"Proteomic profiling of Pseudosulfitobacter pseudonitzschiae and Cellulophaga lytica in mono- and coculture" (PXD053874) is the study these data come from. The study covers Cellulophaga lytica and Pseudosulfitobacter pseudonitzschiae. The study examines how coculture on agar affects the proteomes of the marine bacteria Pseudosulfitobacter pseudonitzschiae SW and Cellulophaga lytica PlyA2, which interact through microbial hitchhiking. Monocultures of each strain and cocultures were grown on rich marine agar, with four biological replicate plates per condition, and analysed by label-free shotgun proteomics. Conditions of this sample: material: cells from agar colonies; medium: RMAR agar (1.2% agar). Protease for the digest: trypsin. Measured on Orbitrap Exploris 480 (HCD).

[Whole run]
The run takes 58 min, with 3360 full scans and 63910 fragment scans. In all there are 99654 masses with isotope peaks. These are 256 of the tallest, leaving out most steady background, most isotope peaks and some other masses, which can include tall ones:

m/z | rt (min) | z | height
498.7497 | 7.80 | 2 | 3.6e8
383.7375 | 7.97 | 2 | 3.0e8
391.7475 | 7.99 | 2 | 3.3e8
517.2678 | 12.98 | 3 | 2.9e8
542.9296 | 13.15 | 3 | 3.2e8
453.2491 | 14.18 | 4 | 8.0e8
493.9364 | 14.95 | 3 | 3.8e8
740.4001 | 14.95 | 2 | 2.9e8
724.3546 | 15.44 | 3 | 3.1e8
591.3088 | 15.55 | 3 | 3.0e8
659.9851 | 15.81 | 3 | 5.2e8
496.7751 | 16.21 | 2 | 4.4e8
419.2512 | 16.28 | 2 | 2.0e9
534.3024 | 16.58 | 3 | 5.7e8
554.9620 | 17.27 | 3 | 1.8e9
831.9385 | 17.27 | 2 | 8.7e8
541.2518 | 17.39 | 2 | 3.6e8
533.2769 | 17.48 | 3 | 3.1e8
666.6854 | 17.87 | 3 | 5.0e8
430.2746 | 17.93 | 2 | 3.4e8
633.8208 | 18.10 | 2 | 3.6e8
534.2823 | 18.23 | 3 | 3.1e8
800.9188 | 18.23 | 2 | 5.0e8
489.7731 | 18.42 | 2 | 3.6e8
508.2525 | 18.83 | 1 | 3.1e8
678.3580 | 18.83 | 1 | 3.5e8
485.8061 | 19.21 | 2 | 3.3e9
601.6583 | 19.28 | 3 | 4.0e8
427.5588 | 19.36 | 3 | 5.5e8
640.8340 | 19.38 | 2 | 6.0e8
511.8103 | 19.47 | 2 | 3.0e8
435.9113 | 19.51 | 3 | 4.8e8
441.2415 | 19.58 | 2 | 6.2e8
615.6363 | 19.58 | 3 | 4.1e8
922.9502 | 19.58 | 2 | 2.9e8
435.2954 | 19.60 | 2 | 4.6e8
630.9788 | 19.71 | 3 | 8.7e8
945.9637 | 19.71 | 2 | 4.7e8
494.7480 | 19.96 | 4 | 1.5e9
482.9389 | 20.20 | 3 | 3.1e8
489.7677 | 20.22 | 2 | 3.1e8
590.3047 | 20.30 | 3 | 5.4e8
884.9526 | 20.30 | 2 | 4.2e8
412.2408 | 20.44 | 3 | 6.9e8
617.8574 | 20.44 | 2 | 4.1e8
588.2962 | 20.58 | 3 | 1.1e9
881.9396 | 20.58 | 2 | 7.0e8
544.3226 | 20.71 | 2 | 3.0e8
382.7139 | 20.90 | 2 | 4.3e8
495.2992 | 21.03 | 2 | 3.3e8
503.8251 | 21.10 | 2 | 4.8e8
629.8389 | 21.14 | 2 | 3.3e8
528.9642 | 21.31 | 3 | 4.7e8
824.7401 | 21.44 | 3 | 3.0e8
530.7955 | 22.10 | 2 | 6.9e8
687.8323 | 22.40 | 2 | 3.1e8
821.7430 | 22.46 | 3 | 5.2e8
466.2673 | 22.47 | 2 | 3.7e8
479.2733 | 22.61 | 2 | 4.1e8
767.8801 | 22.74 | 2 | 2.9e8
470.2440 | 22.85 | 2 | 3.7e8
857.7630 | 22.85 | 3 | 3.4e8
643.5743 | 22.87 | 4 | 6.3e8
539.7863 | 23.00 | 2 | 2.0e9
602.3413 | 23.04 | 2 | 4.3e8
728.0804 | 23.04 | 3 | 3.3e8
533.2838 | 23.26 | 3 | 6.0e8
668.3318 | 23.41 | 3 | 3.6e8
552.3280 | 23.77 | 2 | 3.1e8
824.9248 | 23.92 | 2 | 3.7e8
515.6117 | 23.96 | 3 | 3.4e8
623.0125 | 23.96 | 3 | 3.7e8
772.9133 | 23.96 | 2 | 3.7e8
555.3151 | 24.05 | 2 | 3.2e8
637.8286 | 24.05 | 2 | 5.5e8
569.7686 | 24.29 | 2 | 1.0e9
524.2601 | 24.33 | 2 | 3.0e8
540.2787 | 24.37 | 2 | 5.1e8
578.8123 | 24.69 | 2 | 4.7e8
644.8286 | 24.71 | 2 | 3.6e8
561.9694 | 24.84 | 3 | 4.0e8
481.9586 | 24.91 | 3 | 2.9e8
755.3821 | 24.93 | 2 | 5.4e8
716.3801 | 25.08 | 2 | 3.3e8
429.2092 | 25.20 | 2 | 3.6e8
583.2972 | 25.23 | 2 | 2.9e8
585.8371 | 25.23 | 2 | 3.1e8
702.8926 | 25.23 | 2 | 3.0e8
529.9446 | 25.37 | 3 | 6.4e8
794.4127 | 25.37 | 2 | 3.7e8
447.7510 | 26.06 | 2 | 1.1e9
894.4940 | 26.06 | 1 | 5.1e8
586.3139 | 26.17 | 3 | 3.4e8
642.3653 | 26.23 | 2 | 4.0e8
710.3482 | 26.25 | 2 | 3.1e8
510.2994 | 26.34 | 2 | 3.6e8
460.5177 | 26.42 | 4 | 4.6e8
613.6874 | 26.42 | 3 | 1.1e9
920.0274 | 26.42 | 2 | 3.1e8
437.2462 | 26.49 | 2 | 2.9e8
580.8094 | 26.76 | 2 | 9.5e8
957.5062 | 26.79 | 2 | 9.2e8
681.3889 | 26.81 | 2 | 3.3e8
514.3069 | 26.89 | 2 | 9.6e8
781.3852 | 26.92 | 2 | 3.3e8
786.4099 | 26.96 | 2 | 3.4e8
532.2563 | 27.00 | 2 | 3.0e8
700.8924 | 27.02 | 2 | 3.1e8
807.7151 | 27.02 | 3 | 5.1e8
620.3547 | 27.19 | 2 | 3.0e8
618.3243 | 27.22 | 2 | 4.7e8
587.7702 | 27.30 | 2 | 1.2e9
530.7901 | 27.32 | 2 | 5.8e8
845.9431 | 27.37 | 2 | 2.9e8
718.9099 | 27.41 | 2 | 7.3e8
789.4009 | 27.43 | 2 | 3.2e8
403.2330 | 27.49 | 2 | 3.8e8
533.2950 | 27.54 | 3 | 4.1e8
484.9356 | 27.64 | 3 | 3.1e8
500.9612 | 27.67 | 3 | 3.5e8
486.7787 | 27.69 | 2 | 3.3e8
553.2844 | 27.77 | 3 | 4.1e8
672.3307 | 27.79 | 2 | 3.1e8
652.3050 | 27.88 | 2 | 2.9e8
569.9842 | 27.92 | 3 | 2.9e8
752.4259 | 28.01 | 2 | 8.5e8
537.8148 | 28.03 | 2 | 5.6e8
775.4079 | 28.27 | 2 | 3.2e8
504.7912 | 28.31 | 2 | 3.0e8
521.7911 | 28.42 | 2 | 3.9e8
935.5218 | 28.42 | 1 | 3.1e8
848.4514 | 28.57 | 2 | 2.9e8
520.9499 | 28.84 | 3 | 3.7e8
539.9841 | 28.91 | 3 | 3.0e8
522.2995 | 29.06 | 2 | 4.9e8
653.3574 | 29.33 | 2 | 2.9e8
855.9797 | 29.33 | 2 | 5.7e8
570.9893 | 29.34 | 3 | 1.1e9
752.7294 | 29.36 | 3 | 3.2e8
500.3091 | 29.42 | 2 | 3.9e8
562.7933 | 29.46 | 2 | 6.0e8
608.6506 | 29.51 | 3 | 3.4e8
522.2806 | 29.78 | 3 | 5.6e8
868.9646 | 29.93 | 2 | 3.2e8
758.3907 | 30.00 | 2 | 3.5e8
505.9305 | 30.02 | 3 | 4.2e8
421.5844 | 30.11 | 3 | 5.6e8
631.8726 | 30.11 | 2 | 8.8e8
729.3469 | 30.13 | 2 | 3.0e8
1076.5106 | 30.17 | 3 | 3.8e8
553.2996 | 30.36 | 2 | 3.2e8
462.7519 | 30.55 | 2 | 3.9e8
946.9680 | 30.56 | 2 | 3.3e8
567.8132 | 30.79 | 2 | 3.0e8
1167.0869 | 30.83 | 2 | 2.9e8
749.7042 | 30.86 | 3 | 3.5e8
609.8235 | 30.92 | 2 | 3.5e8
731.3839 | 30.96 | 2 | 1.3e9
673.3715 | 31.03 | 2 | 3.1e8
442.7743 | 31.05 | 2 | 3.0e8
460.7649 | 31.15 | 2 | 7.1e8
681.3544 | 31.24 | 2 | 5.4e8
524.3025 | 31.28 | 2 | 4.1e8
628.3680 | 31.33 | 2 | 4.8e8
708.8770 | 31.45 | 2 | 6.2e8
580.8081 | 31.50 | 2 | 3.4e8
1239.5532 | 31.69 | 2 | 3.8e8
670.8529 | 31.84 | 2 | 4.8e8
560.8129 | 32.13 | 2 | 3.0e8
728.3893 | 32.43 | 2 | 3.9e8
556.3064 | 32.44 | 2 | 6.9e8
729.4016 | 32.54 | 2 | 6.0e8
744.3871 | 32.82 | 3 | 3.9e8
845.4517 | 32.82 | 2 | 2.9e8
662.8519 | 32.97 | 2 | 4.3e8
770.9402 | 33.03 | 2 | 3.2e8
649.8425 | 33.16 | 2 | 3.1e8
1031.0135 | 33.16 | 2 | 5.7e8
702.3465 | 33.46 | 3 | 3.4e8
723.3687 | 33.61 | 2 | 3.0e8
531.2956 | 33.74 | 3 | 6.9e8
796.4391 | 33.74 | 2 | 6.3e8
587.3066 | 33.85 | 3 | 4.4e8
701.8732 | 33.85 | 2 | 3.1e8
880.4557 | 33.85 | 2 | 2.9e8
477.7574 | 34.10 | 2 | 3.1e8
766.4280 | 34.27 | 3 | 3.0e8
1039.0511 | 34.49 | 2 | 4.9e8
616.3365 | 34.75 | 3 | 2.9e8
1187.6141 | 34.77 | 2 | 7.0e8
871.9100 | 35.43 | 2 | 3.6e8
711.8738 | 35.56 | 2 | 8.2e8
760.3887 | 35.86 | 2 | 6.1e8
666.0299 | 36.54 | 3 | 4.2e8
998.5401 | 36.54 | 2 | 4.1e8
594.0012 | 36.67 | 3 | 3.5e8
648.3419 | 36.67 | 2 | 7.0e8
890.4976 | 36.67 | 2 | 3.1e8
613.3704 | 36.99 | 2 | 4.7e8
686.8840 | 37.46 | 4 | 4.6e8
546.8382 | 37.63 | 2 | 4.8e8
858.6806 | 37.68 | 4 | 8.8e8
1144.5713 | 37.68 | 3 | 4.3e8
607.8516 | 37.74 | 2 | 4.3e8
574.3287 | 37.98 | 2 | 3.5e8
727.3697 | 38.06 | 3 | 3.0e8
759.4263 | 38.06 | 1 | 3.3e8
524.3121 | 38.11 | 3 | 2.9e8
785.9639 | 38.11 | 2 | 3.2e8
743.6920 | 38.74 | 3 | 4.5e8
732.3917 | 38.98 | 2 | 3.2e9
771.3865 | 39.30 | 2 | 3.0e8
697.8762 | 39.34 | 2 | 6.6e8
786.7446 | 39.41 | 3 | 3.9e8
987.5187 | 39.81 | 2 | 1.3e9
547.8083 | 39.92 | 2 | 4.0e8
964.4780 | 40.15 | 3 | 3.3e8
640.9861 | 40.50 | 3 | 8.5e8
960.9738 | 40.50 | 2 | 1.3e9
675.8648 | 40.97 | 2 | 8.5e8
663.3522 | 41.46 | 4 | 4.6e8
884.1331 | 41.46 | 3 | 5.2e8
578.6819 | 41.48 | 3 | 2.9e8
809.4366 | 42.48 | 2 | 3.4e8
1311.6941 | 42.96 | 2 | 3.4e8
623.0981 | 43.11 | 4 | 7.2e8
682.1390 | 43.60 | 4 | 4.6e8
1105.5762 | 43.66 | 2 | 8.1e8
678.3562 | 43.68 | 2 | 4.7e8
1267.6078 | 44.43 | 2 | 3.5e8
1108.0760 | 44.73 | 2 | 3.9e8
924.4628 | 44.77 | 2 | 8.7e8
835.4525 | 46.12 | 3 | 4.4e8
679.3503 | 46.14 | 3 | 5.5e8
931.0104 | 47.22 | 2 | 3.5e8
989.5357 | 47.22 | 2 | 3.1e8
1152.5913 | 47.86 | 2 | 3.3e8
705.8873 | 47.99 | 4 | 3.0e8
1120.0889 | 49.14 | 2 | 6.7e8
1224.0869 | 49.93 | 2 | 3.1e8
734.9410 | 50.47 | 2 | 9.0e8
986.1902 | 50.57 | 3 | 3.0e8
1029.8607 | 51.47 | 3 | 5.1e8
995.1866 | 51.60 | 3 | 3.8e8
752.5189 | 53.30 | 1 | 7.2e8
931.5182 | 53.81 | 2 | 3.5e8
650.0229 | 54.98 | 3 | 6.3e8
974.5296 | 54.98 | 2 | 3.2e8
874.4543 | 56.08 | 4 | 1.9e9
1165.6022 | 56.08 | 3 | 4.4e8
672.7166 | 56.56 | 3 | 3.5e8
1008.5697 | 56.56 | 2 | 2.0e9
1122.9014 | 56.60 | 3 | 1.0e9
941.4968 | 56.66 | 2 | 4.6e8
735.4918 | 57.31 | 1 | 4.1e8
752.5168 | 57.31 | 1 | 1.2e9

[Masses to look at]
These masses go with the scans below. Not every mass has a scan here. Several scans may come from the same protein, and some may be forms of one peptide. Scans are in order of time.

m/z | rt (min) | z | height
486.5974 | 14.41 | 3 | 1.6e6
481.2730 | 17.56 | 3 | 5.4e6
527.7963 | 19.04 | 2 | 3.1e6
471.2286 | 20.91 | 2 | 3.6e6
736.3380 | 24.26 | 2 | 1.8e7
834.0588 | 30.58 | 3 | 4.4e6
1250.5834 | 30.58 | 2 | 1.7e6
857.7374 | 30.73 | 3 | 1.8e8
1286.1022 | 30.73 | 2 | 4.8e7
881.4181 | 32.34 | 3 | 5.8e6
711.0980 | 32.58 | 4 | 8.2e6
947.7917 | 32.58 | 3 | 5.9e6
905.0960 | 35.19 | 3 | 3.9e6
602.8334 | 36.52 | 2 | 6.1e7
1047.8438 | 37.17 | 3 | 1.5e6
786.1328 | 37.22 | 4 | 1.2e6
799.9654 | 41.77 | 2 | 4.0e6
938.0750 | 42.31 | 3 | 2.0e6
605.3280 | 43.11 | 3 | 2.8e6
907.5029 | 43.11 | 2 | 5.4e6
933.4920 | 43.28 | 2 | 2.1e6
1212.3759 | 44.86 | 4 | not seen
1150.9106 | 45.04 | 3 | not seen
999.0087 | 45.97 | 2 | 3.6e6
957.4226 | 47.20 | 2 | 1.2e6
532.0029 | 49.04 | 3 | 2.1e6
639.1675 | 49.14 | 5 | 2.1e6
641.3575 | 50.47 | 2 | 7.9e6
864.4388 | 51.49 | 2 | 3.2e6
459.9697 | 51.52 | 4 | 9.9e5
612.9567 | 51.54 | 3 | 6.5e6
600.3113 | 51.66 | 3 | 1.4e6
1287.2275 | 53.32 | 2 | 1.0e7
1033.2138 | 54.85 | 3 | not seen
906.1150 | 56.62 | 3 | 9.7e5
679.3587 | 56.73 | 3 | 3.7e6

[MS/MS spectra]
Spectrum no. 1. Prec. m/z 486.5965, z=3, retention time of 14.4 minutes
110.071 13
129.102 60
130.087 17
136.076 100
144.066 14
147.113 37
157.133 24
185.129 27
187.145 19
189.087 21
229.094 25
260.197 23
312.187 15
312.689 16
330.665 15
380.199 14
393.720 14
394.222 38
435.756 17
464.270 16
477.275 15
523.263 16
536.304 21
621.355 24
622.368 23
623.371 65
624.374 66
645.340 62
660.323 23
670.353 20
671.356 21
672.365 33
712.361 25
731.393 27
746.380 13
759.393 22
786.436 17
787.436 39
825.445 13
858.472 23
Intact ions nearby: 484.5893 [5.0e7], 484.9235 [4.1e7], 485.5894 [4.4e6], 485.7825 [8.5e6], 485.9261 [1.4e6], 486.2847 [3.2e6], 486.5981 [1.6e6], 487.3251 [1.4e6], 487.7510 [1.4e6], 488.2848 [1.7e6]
Marked peaks: 110.07 imm(H), 129.10 y1-H2O, 130.09 y1-NH3, 147.11 y1, 189.09 a2, 536.30 y9²⁺, 621.36 y11²⁺
Assignment: DTGITNTKHPVFK
Reliability: 0.65

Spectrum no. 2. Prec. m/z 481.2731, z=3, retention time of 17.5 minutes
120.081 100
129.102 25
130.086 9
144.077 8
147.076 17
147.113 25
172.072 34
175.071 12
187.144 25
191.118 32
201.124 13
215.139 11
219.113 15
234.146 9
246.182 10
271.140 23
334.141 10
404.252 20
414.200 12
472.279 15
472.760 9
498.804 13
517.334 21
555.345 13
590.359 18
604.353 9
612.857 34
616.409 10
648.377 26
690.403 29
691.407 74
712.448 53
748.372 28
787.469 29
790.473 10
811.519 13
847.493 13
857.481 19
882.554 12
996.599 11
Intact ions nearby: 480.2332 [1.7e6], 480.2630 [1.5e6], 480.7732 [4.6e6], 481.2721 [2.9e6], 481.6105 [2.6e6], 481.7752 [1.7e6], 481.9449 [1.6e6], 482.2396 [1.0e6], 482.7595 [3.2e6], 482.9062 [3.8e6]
Marked peaks: none
Assignment: unknown

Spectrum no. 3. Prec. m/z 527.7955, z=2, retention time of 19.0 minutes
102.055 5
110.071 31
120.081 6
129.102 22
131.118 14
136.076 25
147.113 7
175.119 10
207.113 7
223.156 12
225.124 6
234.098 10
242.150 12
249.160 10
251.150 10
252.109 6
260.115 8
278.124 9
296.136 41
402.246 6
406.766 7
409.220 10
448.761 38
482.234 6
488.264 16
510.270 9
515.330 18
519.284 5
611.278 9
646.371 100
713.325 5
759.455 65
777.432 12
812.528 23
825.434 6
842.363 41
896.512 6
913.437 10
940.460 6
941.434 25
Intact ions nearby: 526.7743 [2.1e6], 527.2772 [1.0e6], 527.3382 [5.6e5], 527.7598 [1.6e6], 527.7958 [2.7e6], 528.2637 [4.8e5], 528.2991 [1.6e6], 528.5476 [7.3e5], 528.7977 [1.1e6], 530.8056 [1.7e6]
Marked peaks: 110.07 imm(H), 175.12 y1, 223.16 internal HI-CO, 251.15 internal HI, 278.12 b3-H2O, 296.14 b3, 402.25 y3, 409.22 b4, 448.76 y7²⁺, 515.33 y4, 519.28 p-NH3²⁺, 646.37 y5, 759.46 y6, 896.51 y7
Assignment: GTHIMIINR
Reliability: 0.99

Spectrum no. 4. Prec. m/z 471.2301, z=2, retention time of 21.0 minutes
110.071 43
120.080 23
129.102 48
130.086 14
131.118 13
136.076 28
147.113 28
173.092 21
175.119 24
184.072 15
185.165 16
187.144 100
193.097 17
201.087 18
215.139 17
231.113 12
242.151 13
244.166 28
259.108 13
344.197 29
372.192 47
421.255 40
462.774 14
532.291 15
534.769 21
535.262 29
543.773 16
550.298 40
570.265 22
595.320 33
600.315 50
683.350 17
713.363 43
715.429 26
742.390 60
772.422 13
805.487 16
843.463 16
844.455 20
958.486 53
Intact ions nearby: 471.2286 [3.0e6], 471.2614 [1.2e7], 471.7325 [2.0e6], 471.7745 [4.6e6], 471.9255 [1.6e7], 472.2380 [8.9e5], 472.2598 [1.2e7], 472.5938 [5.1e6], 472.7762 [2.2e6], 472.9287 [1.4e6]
Marked peaks: none
Assignment: none found

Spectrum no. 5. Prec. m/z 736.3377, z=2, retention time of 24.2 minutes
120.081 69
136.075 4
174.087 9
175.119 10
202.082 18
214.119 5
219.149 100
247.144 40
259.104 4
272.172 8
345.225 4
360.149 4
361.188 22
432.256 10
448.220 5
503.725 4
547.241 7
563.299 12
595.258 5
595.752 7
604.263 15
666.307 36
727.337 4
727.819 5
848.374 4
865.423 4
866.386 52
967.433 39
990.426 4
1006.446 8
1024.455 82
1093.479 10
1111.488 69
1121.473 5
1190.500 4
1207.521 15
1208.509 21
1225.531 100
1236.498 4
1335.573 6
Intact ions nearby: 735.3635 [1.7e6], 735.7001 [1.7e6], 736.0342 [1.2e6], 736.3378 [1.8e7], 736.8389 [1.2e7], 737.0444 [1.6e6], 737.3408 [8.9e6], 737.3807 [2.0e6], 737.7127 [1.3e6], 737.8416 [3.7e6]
Marked peaks: none
Assignment: none found

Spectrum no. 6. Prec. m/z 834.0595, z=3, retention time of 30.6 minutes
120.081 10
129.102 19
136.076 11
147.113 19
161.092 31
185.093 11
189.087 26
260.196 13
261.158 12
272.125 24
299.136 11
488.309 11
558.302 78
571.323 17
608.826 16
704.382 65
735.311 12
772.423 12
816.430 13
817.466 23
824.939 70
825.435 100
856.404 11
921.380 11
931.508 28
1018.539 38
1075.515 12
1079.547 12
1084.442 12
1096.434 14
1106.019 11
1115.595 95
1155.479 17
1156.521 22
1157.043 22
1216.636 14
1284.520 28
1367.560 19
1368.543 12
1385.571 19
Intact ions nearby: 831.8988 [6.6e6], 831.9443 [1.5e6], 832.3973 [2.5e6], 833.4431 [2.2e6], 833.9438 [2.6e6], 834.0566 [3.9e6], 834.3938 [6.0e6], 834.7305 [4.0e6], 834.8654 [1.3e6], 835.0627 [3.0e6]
Marked peaks: 120.08 imm(F), 129.10 y1-H2O, 136.08 imm(Y), 147.11 y1, 161.09 a2, 185.09 internal PS, 189.09 b2, 260.20 y2, 272.13 b3-H2O, 299.14 internal PSN, 488.31 y4, 558.30 y10²⁺, 608.83 y11²⁺, 704.38 y6, 817.47 y7, 921.38 b8, 931.51 y8, 1018.54 y9, 1084.44 b9, 1106.02 y19²⁺, 1115.60 y10, 1155.48 b10, 1216.64 y11, 1284.52 b11, 1367.56 b12-H2O, 1385.57 b12
Assignment: TSTMEFSHYAETPSNISEEVIK
Reliability: 0.99

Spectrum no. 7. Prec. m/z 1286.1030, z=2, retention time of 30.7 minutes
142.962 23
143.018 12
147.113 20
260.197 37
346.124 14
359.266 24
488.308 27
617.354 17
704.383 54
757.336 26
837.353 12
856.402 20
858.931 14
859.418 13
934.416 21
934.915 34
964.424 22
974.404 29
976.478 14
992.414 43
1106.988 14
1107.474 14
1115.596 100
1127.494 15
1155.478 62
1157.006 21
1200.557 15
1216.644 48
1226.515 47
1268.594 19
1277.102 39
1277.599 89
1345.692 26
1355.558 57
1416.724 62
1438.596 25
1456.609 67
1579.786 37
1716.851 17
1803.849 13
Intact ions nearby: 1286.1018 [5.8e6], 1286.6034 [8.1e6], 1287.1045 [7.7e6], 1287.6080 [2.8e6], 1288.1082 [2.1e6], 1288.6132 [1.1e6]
Against scan 6, the neutral mass is about 71.03 Da heavier. Shared peaks include scan 6's y1, y2, y4, y6, y10 and y11. Shifted by that mass: scan 6's b8 to 992.41 (b9 here), b9 to 1155.48 (b10 here), b10 to 1226.52 (b11 here), b11 to 1355.56 (b12 here), b12 to 1456.61 (b13 here).
Marked peaks: 147.11 y1, 260.20 y2, 346.12 internal SEE, 359.27 y3, 488.31 y4, 617.35 y5, 704.38 y6, 837.35 b8-H2O, 858.93 y15²⁺, 934.42 b17²⁺, 934.92 b17²⁺ isotope, 964.42 a9, 974.40 b9-H2O, 992.41 b9, 1115.60 y10, 1155.48 b10, 1216.64 y11, 1226.52 b11, 1277.10 p-H2O²⁺, 1277.60 p-NH3²⁺, 1345.69 y12, 1355.56 b12, 1416.72 y13, 1438.60 b13-H2O, 1456.61 b13, 1579.79 y14, 1716.85 y15
Assignment: ATSTMEFSHYAETPSNISEEVIK
Reliability: 0.99

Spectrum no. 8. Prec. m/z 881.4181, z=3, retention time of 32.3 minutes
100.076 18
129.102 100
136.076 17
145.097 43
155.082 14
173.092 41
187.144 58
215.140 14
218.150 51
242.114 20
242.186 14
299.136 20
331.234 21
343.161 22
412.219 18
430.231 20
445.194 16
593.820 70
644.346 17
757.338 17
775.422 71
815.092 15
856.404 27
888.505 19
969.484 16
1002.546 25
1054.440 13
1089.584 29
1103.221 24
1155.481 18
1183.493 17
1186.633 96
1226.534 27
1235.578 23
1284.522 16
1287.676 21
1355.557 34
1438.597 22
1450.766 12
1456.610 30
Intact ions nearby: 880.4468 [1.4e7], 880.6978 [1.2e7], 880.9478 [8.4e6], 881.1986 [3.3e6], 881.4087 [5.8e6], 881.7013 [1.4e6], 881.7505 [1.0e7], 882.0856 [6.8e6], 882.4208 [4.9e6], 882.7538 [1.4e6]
Compared with scan 7, the neutral mass is about 71.04 Da heavier. The peaks in common include that scan's b10, b12 and b13. Shifted by that mass: that scan's y1 to 218.15 (y2 here), y2 to 331.23 (y3 here), y6 to 775.42 (y7 here), y10 to 1186.63 (y11 here), y11 to 1287.68 (y12 here).
Marked peaks: 136.08 imm(Y), 145.10 a2, 155.08 b2-H2O, 173.09 b2, 218.15 y2, 242.11 b3-H2O, 242.19 internal IK, 299.14 internal PSN, 331.23 y3, 343.16 b4-H2O, 412.22 internal PSNI, 445.19 internal SEEV, 593.82 y11²⁺, 644.35 y12²⁺, 775.42 y7, 888.51 y8, 1002.55 y9, 1089.58 y10, 1155.48 b10, 1186.63 y11, 1235.58 y22²⁺, 1287.68 y12, 1355.56 b12, 1438.60 b13-H2O, 1456.61 b13
Assignment: ATSTMEFSHYAETPSNISEEVIKA
Reliability: 0.90

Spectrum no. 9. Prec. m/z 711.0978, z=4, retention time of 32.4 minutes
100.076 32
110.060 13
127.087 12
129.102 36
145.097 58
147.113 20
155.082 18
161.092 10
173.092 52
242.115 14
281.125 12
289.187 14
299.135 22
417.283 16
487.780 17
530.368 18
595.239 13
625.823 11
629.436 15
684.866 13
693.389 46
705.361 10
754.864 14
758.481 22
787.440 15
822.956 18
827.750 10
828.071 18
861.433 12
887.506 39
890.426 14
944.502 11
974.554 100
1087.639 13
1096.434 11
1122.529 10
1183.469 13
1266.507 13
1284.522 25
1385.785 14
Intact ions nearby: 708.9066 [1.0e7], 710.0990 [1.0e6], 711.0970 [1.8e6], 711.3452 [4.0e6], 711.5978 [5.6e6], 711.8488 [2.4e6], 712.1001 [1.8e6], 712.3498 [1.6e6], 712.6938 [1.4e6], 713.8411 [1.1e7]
Relative to scan 8, this peptide measures about 199.13 Da heavier. The peaks in common include scan 8's b2. Moved by the same mass, divided by the ion's charge: that scan's y2 to 417.28 (y4 here), y3 to 530.37 (y5 here), y7 to 974.55 (y9 here), y8 to 1087.64 (y10 here), y11²⁺ to 693.39 (y13²⁺ here).
Marked peaks: 129.10 y1-H2O, 145.10 y3²⁺, 147.11 y1, 155.08 b2-H2O, 173.09 b2, 242.12 b3-H2O, 281.13 internal PSN-H2O, 289.19 y3, 299.14 internal PSN, 417.28 y4, 487.78 y9²⁺, 530.37 y5, 629.44 y6, 684.87 y13-NH3²⁺, 693.39 y13²⁺, 758.48 y7, 827.75 y22³⁺, 890.43 y24³⁺, 974.55 y9, 1087.64 y10
Assignment: ATSTMEFSHYAETPSNISEEVIKAAK
Reliability: 0.99

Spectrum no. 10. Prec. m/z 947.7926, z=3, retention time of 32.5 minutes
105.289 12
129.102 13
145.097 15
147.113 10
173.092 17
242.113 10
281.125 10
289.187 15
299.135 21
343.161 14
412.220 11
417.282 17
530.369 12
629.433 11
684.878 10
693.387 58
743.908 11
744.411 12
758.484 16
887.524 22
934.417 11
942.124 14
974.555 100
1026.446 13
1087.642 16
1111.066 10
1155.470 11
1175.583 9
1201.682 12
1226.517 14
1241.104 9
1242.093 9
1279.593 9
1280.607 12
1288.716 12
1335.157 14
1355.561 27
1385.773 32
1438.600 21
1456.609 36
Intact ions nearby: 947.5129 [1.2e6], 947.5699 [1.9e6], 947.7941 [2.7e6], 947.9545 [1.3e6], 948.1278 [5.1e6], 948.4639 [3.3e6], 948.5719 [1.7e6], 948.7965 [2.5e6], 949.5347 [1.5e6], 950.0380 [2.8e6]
Same neutral mass as scan 9, at another charge and at about the same time. Recurring here: that scan's y3²⁺, y4, y5, y6, y7, y9, y10 and y13²⁺.
Marked peaks: 129.10 y1-H2O, 145.10 y3²⁺, 147.11 y1, 173.09 b2, 242.11 b3-H2O, 281.13 internal PSN-H2O, 289.19 y3, 299.14 internal PSN, 343.16 b4-H2O, 412.22 internal PSNI, 417.28 y4, 530.37 y5, 629.43 y6, 684.88 y13-NH3²⁺, 693.39 y13²⁺, 743.91 y14²⁺, 744.41 y14²⁺ isotope, 758.48 y7, 887.52 y8, 934.42 b17²⁺, 942.12 p-NH3³⁺, 974.56 y9, 1087.64 y10, 1111.07 y20²⁺, 1155.47 b10, 1175.58 y21²⁺, 1201.68 y11, 1226.52 b11, 1241.10 y22²⁺, 1288.72 y12, 1335.16 y24²⁺, 1355.56 b12, 1385.77 y13, 1438.60 b13-H2O, 1456.61 b13
Assignment: ATSTMEFSHYAETPSNISEEVIKAAK
Reliability: 0.99

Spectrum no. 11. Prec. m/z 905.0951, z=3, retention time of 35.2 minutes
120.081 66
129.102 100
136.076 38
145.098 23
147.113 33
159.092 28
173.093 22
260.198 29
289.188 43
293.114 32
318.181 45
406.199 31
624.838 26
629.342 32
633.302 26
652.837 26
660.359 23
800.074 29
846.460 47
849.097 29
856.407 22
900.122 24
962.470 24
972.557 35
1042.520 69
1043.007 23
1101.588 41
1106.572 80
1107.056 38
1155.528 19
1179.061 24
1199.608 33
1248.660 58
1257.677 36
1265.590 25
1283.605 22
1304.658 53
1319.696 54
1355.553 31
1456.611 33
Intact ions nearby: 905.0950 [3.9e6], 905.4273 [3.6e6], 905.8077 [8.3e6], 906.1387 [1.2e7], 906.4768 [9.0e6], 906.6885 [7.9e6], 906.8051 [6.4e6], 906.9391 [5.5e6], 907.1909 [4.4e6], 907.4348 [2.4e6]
Compared with scan 8, this peptide measures about 71.03 Da heavier. The peaks in common include scan 8's b2, b12 and b13. Moved by the same mass, divided by the ion's charge: scan 8's y2 to 289.19 (y3 here), y7 to 846.46 (y8 here), y11 to 1257.68 (y12 here), y11²⁺ to 629.34 (y12²⁺ here).
Marked peaks: 120.08 imm(F), 136.08 imm(Y), 145.10 y3²⁺, 173.09 b2, 289.19 y3, 629.34 y12²⁺, 846.46 y8, 1257.68 y12, 1355.55 b12, 1456.61 b13
Assignment: ATSTMEFSHYAETPSNISEEVIKAA
Reliability: 0.60

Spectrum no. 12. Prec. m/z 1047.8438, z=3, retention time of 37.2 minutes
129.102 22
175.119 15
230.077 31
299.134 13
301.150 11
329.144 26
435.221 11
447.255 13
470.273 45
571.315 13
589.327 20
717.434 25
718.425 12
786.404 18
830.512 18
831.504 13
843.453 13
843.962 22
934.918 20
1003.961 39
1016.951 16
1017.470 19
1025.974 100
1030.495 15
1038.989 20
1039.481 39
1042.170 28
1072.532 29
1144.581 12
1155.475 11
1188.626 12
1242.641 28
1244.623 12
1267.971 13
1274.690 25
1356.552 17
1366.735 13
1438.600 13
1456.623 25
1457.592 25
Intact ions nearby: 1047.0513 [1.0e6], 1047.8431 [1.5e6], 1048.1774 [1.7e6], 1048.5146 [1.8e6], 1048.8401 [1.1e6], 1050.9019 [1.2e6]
Compared with scan 9, this peptide measures about 300.15 Da heavier. Moved by the same mass: that scan's y1 to 447.26 (y5 here), y3 to 589.33 (y7 here), y4 to 717.43 (y8 here), y5 to 830.51 (y9 here), y9 to 1274.69 (y13 here).
Marked peaks: 299.13 internal PSN, 301.15 y4-H2O, 447.26 y5, 571.32 y7-H2O, 589.33 y7, 717.43 y8, 786.40 y16-NH3²⁺, 830.51 y9, 843.45 y17²⁺, 1042.17 p-NH3³⁺, 1155.48 b10, 1274.69 y13, 1438.60 b13-H2O, 1456.62 b13
Assignment: ATSTMEFSHYAETPSNISEEVIKAAKGATA
Reliability: 0.60

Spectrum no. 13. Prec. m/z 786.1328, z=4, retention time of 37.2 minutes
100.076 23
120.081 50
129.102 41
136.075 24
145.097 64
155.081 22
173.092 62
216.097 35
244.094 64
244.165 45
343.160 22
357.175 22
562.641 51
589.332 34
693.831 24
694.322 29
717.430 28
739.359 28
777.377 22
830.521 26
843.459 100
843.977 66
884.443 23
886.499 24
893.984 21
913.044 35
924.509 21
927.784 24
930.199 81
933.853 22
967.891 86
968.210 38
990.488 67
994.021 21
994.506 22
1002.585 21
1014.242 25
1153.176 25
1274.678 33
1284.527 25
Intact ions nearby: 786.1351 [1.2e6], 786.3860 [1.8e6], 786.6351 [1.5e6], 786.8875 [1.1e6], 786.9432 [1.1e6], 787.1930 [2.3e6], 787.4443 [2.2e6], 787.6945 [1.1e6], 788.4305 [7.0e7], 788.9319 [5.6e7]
Against scan 9, this peptide measures about 300.14 Da heavier. Recurring here: scan 9's b2. Shifted by that mass, divided by the ion's charge: that scan's y3 to 589.33 (y7 here), y4 to 717.43 (y8 here), y5 to 830.52 (y9 here), y9 to 1274.68 (y13 here), y13²⁺ to 843.46 (y17²⁺ here).
Marked peaks: 120.08 imm(F), 136.08 imm(Y), 145.10 a2, 155.08 b2-H2O, 173.09 b2, 343.16 b4-H2O, 562.64 y17³⁺, 589.33 y7, 717.43 y8, 830.52 y9, 843.46 y17²⁺, 893.98 y18²⁺, 927.78 y26³⁺, 990.49 y28³⁺, 994.02 y20²⁺, 1274.68 y13
Assignment: ATSTMEFSHYAETPSNISEEVIKAAKGATA
Reliability: 0.90

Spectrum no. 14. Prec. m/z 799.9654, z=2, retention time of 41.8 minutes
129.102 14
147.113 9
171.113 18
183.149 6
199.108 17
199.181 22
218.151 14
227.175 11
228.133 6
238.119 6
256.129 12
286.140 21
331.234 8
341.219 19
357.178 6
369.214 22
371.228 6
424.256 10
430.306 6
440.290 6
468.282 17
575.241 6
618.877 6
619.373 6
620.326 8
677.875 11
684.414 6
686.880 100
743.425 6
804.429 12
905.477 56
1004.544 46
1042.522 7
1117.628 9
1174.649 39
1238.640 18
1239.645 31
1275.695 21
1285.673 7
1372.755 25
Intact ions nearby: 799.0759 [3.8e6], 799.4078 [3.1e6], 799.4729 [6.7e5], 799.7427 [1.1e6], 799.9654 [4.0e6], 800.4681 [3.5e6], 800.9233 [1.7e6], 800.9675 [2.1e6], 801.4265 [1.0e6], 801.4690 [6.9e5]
Marked peaks: 129.10 y1-H2O, 147.11 y1, 171.11 internal GL, 199.11 internal PT, 199.18 a2, 218.15 y2, 227.18 b2, 238.12 internal PTG-H2O, 256.13 internal PTG, 331.23 y3, 369.21 internal LPTG, 371.23 internal TGLV, 430.31 y4, 468.28 internal PTGLV, 677.88 y13-H2O²⁺, 686.88 y13²⁺, 743.43 y14²⁺, 804.43 y7, 905.48 y8, 1004.54 y9, 1117.63 y10, 1174.65 y11, 1275.70 y12, 1372.76 y13
Assignment: LLPTGLVTNMEVLAK
Reliability: 0.99

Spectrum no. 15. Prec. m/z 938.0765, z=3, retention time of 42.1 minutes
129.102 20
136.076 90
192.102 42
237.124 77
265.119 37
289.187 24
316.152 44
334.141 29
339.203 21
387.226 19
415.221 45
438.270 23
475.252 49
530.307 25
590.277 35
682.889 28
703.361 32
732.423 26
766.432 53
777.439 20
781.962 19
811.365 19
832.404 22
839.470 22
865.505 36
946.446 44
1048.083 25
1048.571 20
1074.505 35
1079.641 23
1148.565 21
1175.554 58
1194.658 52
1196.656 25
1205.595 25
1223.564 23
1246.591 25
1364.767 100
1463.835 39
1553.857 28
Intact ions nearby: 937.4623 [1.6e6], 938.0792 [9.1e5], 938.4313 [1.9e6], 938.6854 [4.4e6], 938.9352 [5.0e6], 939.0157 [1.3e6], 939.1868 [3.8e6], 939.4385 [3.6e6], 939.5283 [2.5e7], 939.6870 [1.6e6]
Marked peaks: none
Assignment: no reliable match

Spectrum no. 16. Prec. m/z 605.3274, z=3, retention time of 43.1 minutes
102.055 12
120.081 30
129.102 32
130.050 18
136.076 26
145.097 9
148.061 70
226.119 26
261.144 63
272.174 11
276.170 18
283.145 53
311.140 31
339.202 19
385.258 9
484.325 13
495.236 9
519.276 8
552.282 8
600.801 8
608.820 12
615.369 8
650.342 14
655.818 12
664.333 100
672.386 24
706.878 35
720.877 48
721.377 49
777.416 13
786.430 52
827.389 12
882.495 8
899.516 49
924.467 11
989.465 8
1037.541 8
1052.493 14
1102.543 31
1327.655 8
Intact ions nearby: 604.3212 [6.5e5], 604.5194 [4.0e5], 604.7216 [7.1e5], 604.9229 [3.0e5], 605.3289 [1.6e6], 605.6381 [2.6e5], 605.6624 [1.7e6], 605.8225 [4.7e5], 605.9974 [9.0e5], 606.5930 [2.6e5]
Marked peaks: 102.06 imm(E), 120.08 imm(F), 130.05 y1-H2O, 148.06 y1, 226.12 internal PQ, 261.14 y2, 276.17 b2, 339.20 internal LPQ, 495.24 b7²⁺, 615.37 y5, 655.82 b10-NH3²⁺, 664.33 b10²⁺, 720.88 b11²⁺, 721.38 b11²⁺ isotope, 777.42 b12²⁺, 989.47 b7, 1102.54 b8, 1327.66 b10
Assignment: FKWFNEHLPQIILE
Reliability: 0.99

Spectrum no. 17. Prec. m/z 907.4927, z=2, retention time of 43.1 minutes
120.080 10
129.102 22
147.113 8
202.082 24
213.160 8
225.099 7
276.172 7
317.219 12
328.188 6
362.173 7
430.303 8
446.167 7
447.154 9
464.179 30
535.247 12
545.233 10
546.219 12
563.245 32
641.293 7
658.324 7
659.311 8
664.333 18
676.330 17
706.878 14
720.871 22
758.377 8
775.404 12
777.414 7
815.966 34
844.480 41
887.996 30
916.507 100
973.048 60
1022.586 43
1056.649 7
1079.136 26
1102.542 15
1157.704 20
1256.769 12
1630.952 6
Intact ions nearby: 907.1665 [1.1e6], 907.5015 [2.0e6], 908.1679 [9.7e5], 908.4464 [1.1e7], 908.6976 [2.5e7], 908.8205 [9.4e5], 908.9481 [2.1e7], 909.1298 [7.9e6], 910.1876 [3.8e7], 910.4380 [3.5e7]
Same neutral mass as scan 16, at another charge and at about the same time. The peaks in common include scan 16's b2, b8, b10²⁺, b11²⁺ and b12²⁺.
Marked peaks: 120.08 imm(F), 276.17 b2, 664.33 b10²⁺, 720.87 b11²⁺, 777.41 b12²⁺, 1102.54 b8
Assignment: FKWFNEHLPQIILE
Reliability: 0.90

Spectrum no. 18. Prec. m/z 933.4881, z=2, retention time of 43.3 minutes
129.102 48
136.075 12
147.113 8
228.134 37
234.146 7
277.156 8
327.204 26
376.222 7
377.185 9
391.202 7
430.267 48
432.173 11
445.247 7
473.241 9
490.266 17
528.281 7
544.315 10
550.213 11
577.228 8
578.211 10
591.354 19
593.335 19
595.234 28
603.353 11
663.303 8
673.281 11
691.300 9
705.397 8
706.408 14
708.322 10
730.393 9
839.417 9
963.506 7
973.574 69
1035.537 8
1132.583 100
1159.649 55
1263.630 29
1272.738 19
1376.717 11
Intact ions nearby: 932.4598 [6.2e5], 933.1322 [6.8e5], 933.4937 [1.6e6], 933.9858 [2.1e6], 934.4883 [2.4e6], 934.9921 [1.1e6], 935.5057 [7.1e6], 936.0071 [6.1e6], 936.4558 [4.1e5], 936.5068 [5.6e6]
Marked peaks: 129.10 y1-H2O, 136.08 imm(Y), 147.11 y1, 228.13 b2, 277.16 y2-NH3, 327.20 b3, 376.22 internal VYL, 377.19 internal NVY, 445.25 internal PSIF, 473.24 b4-NH3, 490.27 b4, 591.35 y5, 603.35 b5, 705.40 y6, 1035.54 y10, 1132.58 y11, 1263.63 y12, 1376.72 y13
Assignment: LNVYLMPGMAANPSIFK
Reliability: 0.99

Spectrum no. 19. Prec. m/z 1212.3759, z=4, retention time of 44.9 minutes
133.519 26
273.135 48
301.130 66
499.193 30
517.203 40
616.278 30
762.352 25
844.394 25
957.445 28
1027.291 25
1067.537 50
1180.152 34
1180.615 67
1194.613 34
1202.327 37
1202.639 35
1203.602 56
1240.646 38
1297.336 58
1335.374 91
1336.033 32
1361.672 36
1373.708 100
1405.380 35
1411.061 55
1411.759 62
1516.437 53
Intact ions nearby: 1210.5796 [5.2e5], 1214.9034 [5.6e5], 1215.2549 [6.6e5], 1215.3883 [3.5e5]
Marked peaks: none
Assignment: unidentified

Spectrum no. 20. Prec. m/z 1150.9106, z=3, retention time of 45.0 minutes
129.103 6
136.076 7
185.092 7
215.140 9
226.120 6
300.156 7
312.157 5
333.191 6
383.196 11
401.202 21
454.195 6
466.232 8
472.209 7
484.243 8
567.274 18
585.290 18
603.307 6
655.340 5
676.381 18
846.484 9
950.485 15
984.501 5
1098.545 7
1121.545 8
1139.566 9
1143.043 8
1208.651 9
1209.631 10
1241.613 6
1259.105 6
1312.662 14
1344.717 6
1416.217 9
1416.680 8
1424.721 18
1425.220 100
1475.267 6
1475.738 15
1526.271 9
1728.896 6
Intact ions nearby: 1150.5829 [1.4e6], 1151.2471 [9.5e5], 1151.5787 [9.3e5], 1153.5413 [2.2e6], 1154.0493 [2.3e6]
Marked peaks: none
Assignment: no reliable match

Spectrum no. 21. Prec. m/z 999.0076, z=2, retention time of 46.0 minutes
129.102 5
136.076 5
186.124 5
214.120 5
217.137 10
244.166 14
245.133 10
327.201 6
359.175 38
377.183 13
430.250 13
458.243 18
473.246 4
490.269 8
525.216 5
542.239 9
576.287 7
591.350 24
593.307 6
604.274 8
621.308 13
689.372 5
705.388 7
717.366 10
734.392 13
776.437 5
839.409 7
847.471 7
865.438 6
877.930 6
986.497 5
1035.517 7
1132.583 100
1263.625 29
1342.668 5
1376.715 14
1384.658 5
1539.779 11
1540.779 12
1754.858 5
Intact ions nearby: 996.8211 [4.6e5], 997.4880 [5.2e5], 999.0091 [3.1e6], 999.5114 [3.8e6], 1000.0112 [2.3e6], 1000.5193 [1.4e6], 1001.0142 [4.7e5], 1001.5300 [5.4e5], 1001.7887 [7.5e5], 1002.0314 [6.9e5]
Compared with scan 18, this peptide measures about 131.04 Da heavier. The peaks in common include that scan's y5, y6, y11, y12 and y13. Moved by the same mass: scan 18's b2 to 359.18 (b3 here), b3 to 458.24 (b4 here), b4 to 621.31 (b5 here), b5 to 734.39 (b6 here).
Marked peaks: 129.10 y1-H2O, 136.08 imm(Y), 186.12 internal NV-CO, 214.12 internal NV, 217.14 a2, 245.13 b2, 327.20 internal LNV, 359.18 b3, 377.18 internal NVY, 430.25 a4, 458.24 b4, 490.27 internal LNVY, 542.24 internal PGMAAN, 591.35 y5, 604.27 b5-NH3, 621.31 b5, 705.39 y6, 717.37 b6-NH3, 734.39 b6, 776.44 y7, 847.47 y8, 865.44 b7, 1132.58 y11, 1263.63 y12, 1376.72 y13, 1539.78 y14, 1540.78 y14 isotope
Assignment: MLNVYLMPGMAANPSIFK
Reliability: 0.99

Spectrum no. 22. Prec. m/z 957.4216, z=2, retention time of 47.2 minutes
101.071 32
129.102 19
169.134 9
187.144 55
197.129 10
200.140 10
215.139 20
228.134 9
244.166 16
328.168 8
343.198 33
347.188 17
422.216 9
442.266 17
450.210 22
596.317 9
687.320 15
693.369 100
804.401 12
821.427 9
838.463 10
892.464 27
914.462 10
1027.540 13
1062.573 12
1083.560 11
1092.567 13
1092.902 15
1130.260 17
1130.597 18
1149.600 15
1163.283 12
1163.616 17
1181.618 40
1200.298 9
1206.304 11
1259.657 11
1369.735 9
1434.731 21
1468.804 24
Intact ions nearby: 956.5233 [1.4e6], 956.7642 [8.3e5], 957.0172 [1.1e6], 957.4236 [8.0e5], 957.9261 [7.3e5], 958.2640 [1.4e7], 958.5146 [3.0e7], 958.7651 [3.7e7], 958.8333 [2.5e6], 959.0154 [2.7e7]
Marked peaks: none
Assignment: unknown
Seems to contain ions of: TLQVLAENLSDKGVPVMLMDLKGDLSGIAQPSAGHPK, 4+, precursor 958.26. Ions: 215.14 b2, 244.17 y2, 343.20 b3, 442.27 b4, 596.32 y6, 693.37 y7, 821.43 y8, 892.46 y9, 1062.57 y11, 1149.60 y12, 1369.74 b13, 1434.73 y15, 1468.80 b14

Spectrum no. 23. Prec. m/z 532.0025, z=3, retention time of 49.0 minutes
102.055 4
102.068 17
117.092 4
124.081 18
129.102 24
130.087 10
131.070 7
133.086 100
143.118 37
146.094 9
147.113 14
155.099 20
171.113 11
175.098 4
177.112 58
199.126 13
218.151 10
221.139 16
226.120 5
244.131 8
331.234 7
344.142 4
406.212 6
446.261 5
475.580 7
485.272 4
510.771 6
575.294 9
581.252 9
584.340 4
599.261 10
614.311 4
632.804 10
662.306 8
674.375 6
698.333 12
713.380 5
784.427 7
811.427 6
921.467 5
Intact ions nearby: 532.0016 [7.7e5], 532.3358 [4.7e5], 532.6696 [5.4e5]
Marked peaks: none
Assignment: no peptide assigned

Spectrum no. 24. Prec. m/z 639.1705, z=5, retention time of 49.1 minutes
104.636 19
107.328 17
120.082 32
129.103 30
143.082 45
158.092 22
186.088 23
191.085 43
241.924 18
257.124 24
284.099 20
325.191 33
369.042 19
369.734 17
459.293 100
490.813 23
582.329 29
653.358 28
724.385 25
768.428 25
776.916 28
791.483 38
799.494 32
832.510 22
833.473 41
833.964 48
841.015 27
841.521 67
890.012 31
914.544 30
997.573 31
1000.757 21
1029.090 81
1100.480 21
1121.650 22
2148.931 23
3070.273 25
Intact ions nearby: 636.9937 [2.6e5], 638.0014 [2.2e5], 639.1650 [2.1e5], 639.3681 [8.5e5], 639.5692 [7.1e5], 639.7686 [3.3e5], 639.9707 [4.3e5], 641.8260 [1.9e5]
Marked peaks: none
Assignment: unassigned

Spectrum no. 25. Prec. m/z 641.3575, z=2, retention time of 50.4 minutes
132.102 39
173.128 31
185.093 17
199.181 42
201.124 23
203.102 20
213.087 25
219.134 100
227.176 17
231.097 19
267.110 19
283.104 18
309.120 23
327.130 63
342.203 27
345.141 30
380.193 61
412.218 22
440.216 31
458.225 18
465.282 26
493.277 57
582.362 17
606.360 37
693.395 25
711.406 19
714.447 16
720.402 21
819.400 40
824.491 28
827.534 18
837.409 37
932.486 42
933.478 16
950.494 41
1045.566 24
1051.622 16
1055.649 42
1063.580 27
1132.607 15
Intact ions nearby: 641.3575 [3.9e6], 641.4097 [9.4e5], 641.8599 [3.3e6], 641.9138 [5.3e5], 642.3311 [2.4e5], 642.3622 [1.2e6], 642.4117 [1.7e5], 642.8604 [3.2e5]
Marked peaks: 132.10 y1, 201.12 y2-H2O, 203.10 a2, 213.09 b2-H2O, 219.13 y2, 231.10 b2, 267.11 internal EH, 327.13 b3-H2O, 345.14 b3, 380.19 internal IEH, 440.22 b4-H2O, 458.23 b4, 493.28 internal LIEH, 582.36 y5, 693.40 y6-H2O, 711.41 y6, 819.40 b7-H2O, 824.49 y7, 837.41 b7, 932.49 b8-H2O, 933.48 b8-NH3, 950.49 b8, 1045.57 b9-H2O, 1051.62 y9, 1063.58 b9, 1132.61 b10-H2O
Assignment: ETNLIEHILSI
Reliability: 0.99
Further peaks fit a co-eluting peptide: IIDLINLLVQK, 2+, precursor 641.41. Ions: 227.18 b2, 342.20 b3, 714.45 y6, 827.53 y7, 1055.65 y9

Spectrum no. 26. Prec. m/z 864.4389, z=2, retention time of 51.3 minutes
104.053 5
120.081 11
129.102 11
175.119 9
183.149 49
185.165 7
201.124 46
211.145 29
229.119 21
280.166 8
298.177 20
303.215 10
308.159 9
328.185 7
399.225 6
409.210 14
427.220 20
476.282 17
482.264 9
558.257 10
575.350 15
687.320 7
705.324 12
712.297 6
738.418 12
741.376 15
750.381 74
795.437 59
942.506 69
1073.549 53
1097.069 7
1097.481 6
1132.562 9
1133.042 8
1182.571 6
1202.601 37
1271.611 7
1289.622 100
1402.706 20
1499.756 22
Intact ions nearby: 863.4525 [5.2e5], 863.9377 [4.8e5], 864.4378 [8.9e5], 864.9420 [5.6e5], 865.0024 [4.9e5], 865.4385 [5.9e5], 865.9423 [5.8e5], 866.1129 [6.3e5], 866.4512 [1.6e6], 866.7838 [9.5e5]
Marked peaks: 104.05 imm(M), 120.08 imm(F), 175.12 y1, 183.15 internal PL-CO, 201.12 a2, 211.15 internal PL, 229.12 b2, 298.18 a3, 308.16 b3-H2O, 427.22 internal PLSE, 476.28 y4, 558.26 internal PLSEM, 575.35 y5, 705.32 internal PLSEMF, 738.42 y6, 741.38 y13-H2O²⁺, 750.38 y13²⁺, 795.44 y7, 942.51 y8, 1073.55 y9, 1202.60 y10, 1271.61 y11-H2O, 1289.62 y11, 1402.71 y12, 1499.76 y13
Assignment: EVPLSEMFGYVTSLR
Reliability: 0.99

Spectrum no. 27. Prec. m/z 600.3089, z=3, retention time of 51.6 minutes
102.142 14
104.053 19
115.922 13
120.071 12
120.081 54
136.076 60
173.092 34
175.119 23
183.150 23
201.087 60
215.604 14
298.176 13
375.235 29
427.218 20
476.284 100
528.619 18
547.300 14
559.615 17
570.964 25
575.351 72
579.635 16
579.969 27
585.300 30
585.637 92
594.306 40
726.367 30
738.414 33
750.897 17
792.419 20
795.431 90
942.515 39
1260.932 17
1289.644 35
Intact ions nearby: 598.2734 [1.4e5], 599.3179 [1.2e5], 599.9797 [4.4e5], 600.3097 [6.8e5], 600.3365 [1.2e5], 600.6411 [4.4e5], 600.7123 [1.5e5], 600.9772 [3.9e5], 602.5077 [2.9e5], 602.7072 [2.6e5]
Relative to scan 26, the neutral mass is about 71.04 Da heavier. Recurring here: scan 26's y1, y4, y5, y6 and y7.
Marked peaks: 104.05 imm(M), 120.08 imm(F), 136.08 imm(Y), 173.09 a2, 175.12 y1, 201.09 b2, 298.18 internal PLS, 375.24 y3, 427.22 internal PLSE, 476.28 y4, 575.35 y5, 594.31 p-H2O³⁺, 726.37 b7, 738.41 y6, 795.43 y7
Assignment: AEVPLSEMFGYVTSLR
Reliability: 0.99

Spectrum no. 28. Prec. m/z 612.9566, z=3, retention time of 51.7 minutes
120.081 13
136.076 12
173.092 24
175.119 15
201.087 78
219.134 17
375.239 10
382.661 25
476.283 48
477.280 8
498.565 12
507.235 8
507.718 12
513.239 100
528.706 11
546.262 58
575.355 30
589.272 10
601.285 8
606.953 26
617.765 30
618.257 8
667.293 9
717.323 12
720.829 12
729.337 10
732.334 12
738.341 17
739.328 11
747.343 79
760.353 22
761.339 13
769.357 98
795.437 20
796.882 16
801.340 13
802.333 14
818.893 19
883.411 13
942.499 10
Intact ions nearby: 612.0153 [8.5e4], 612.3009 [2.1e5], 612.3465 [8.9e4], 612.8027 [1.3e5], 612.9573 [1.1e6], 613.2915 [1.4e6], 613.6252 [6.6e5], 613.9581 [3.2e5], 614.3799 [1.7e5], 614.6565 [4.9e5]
Relative to scan 27, the neutral mass is about 37.94 Da heavier. The peaks in common include scan 27's b2, y1, y3, y4, y5 and y7.
Marked peaks: 120.08 imm(F), 136.08 imm(Y), 173.09 a2, 175.12 y1, 201.09 b2, 375.24 y3, 476.28 y4, 513.24 y13³⁺, 546.26 y14³⁺, 575.36 y5, 606.95 p-H2O³⁺, 720.83 y12²⁺, 760.35 y13-H2O²⁺, 769.36 y13²⁺, 795.44 y7, 818.89 y14²⁺, 883.41 y15²⁺, 942.50 y8
Assignment: AEVPLSEMFGYVTSLR, carrying a calcium ion in place of two protons (+37.947 Da) at an undetermined site
Reliability: 0.90

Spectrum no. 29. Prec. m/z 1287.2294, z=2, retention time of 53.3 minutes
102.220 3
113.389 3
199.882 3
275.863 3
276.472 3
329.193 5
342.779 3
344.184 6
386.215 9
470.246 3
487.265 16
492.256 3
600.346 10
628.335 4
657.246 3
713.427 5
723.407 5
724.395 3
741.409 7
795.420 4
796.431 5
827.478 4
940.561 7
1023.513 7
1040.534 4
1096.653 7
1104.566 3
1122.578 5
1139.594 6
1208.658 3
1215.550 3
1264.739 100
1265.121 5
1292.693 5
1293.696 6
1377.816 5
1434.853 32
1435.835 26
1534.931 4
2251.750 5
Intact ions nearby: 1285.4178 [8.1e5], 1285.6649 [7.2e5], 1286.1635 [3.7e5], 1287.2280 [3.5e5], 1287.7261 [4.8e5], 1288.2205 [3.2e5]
Marked peaks: none
Assignment: unknown

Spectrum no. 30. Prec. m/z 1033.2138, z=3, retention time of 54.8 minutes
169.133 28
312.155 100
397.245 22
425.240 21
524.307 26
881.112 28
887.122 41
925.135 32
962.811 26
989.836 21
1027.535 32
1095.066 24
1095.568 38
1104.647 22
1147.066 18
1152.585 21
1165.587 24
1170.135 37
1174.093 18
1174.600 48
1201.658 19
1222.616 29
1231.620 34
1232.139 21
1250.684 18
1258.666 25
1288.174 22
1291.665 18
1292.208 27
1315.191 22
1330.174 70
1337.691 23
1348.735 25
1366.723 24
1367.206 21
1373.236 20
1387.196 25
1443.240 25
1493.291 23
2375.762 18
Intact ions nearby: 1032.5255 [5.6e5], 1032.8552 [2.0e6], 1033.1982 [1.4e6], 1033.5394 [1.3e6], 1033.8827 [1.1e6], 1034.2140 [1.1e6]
Marked peaks: none
Assignment: not identified

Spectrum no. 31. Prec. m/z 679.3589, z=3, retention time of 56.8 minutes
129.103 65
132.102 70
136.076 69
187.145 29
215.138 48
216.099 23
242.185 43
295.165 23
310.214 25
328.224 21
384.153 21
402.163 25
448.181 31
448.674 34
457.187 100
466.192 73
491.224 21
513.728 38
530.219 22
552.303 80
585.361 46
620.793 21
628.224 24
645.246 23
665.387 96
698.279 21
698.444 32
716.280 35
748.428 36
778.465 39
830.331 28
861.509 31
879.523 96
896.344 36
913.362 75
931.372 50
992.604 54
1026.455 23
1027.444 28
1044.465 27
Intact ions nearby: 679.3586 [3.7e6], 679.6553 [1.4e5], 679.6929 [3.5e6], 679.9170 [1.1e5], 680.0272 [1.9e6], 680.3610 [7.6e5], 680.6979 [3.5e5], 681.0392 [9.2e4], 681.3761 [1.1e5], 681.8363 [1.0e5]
Marked peaks: none
Assignment: unknown

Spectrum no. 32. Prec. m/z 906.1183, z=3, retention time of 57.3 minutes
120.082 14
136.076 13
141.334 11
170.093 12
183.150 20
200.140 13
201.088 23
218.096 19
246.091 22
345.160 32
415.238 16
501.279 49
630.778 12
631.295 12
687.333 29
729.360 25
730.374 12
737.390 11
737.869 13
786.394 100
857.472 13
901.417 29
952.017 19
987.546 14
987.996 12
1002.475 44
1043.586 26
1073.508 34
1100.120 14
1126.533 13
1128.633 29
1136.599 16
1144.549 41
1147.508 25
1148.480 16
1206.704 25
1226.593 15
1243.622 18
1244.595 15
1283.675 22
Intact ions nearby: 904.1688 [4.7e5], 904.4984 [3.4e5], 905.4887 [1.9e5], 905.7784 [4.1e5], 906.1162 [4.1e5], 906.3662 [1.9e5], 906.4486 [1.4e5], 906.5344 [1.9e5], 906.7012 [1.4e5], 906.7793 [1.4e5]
Marked peaks: none
Assignment: not identified
Seems to contain ions of: NMVTGAAQMDGAILVVAATDGPMPQTR, 3+, precursor 905.78. Ions: 246.09 b2, 345.16 b3, 501.28 y4, 786.39 y7, 901.42 y8, 1073.51 y10, 1144.55 y11

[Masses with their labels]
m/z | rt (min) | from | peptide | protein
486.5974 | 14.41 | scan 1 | DTGITNTKHPVFK (uncertain) | Two component regulator three Y domain-containing protein (F0RHJ2), if the peptide is right
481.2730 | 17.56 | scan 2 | no label | -
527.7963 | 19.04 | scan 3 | GTHIMIINR | Alpha/beta hydrolase (F0RGH9)
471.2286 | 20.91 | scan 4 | no label | -
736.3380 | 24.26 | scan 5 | no label | -
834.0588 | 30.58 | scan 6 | TSTMEFSHYAETPSNISEEVIK | fusA
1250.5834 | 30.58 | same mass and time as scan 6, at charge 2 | TSTMEFSHYAETPSNISEEVIK | fusA
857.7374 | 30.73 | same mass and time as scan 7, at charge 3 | ATSTMEFSHYAETPSNISEEVIK | fusA
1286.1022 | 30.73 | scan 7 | ATSTMEFSHYAETPSNISEEVIK | fusA
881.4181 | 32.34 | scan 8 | ATSTMEFSHYAETPSNISEEVIKA | fusA
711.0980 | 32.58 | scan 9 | ATSTMEFSHYAETPSNISEEVIKAAK | fusA
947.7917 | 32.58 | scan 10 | ATSTMEFSHYAETPSNISEEVIKAAK | fusA
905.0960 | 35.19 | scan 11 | ATSTMEFSHYAETPSNISEEVIKAA (uncertain) | fusA, if the peptide is right
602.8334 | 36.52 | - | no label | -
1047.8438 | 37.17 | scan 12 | ATSTMEFSHYAETPSNISEEVIKAAKGATA (uncertain) | fusA, if the peptide is right
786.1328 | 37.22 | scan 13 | ATSTMEFSHYAETPSNISEEVIKAAKGATA | fusA
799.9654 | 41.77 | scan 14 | LLPTGLVTNMEVLAK | Alpha/beta hydrolase (F0RGH9)
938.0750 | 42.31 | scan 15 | no label | -
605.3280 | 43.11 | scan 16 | FKWFNEHLPQIILE | Alpha/beta hydrolase (F0RGH9)
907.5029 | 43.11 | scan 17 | FKWFNEHLPQIILE | Alpha/beta hydrolase (F0RGH9)
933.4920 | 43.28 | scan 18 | LNVYLMPGMAANPSIFK | Alpha/beta hydrolase (F0RGH9)
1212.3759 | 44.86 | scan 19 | no label | -
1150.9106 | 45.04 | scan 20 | no label | -
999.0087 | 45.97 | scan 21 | MLNVYLMPGMAANPSIFK | Alpha/beta hydrolase (F0RGH9)
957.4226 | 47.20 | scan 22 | no label | -
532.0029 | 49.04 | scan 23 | no label | -
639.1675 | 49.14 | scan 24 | no label | -
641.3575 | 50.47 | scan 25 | ETNLIEHILSI | Two component regulator three Y domain-containing protein (F0RHJ2)
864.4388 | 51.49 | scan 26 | EVPLSEMFGYVTSLR | fusA
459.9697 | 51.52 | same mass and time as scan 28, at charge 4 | AEVPLSEMFGYVTSLR and a calcium ion in place of two protons (+37.947 Da), position not fixed by the fragments | fusA
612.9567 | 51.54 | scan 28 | AEVPLSEMFGYVTSLR and a calcium ion in place of two protons (+37.947 Da), position not fixed by the fragments | fusA
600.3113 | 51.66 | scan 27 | AEVPLSEMFGYVTSLR | fusA
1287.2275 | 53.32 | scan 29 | no label | -
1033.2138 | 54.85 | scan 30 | no label | -
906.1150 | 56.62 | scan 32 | no label | -
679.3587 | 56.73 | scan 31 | no label | -

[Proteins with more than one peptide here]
- Scans 3, 14, 16, 17, 18 and 21: 5 peptides of Alpha/beta hydrolase (Celly_0169, F0RGH9). These scans cover residues 1-18, 110-124 and 194-216 of its 216 residues.
- Scans 6, 7, 8, 9, 10, 13, 26, 27 and 28: 7 peptides of Elongation factor G (fusA, F0REZ0). These scans cover residues 659-674 and 681-710 of its 710 residues. Scans 11 and 12 may belong here too.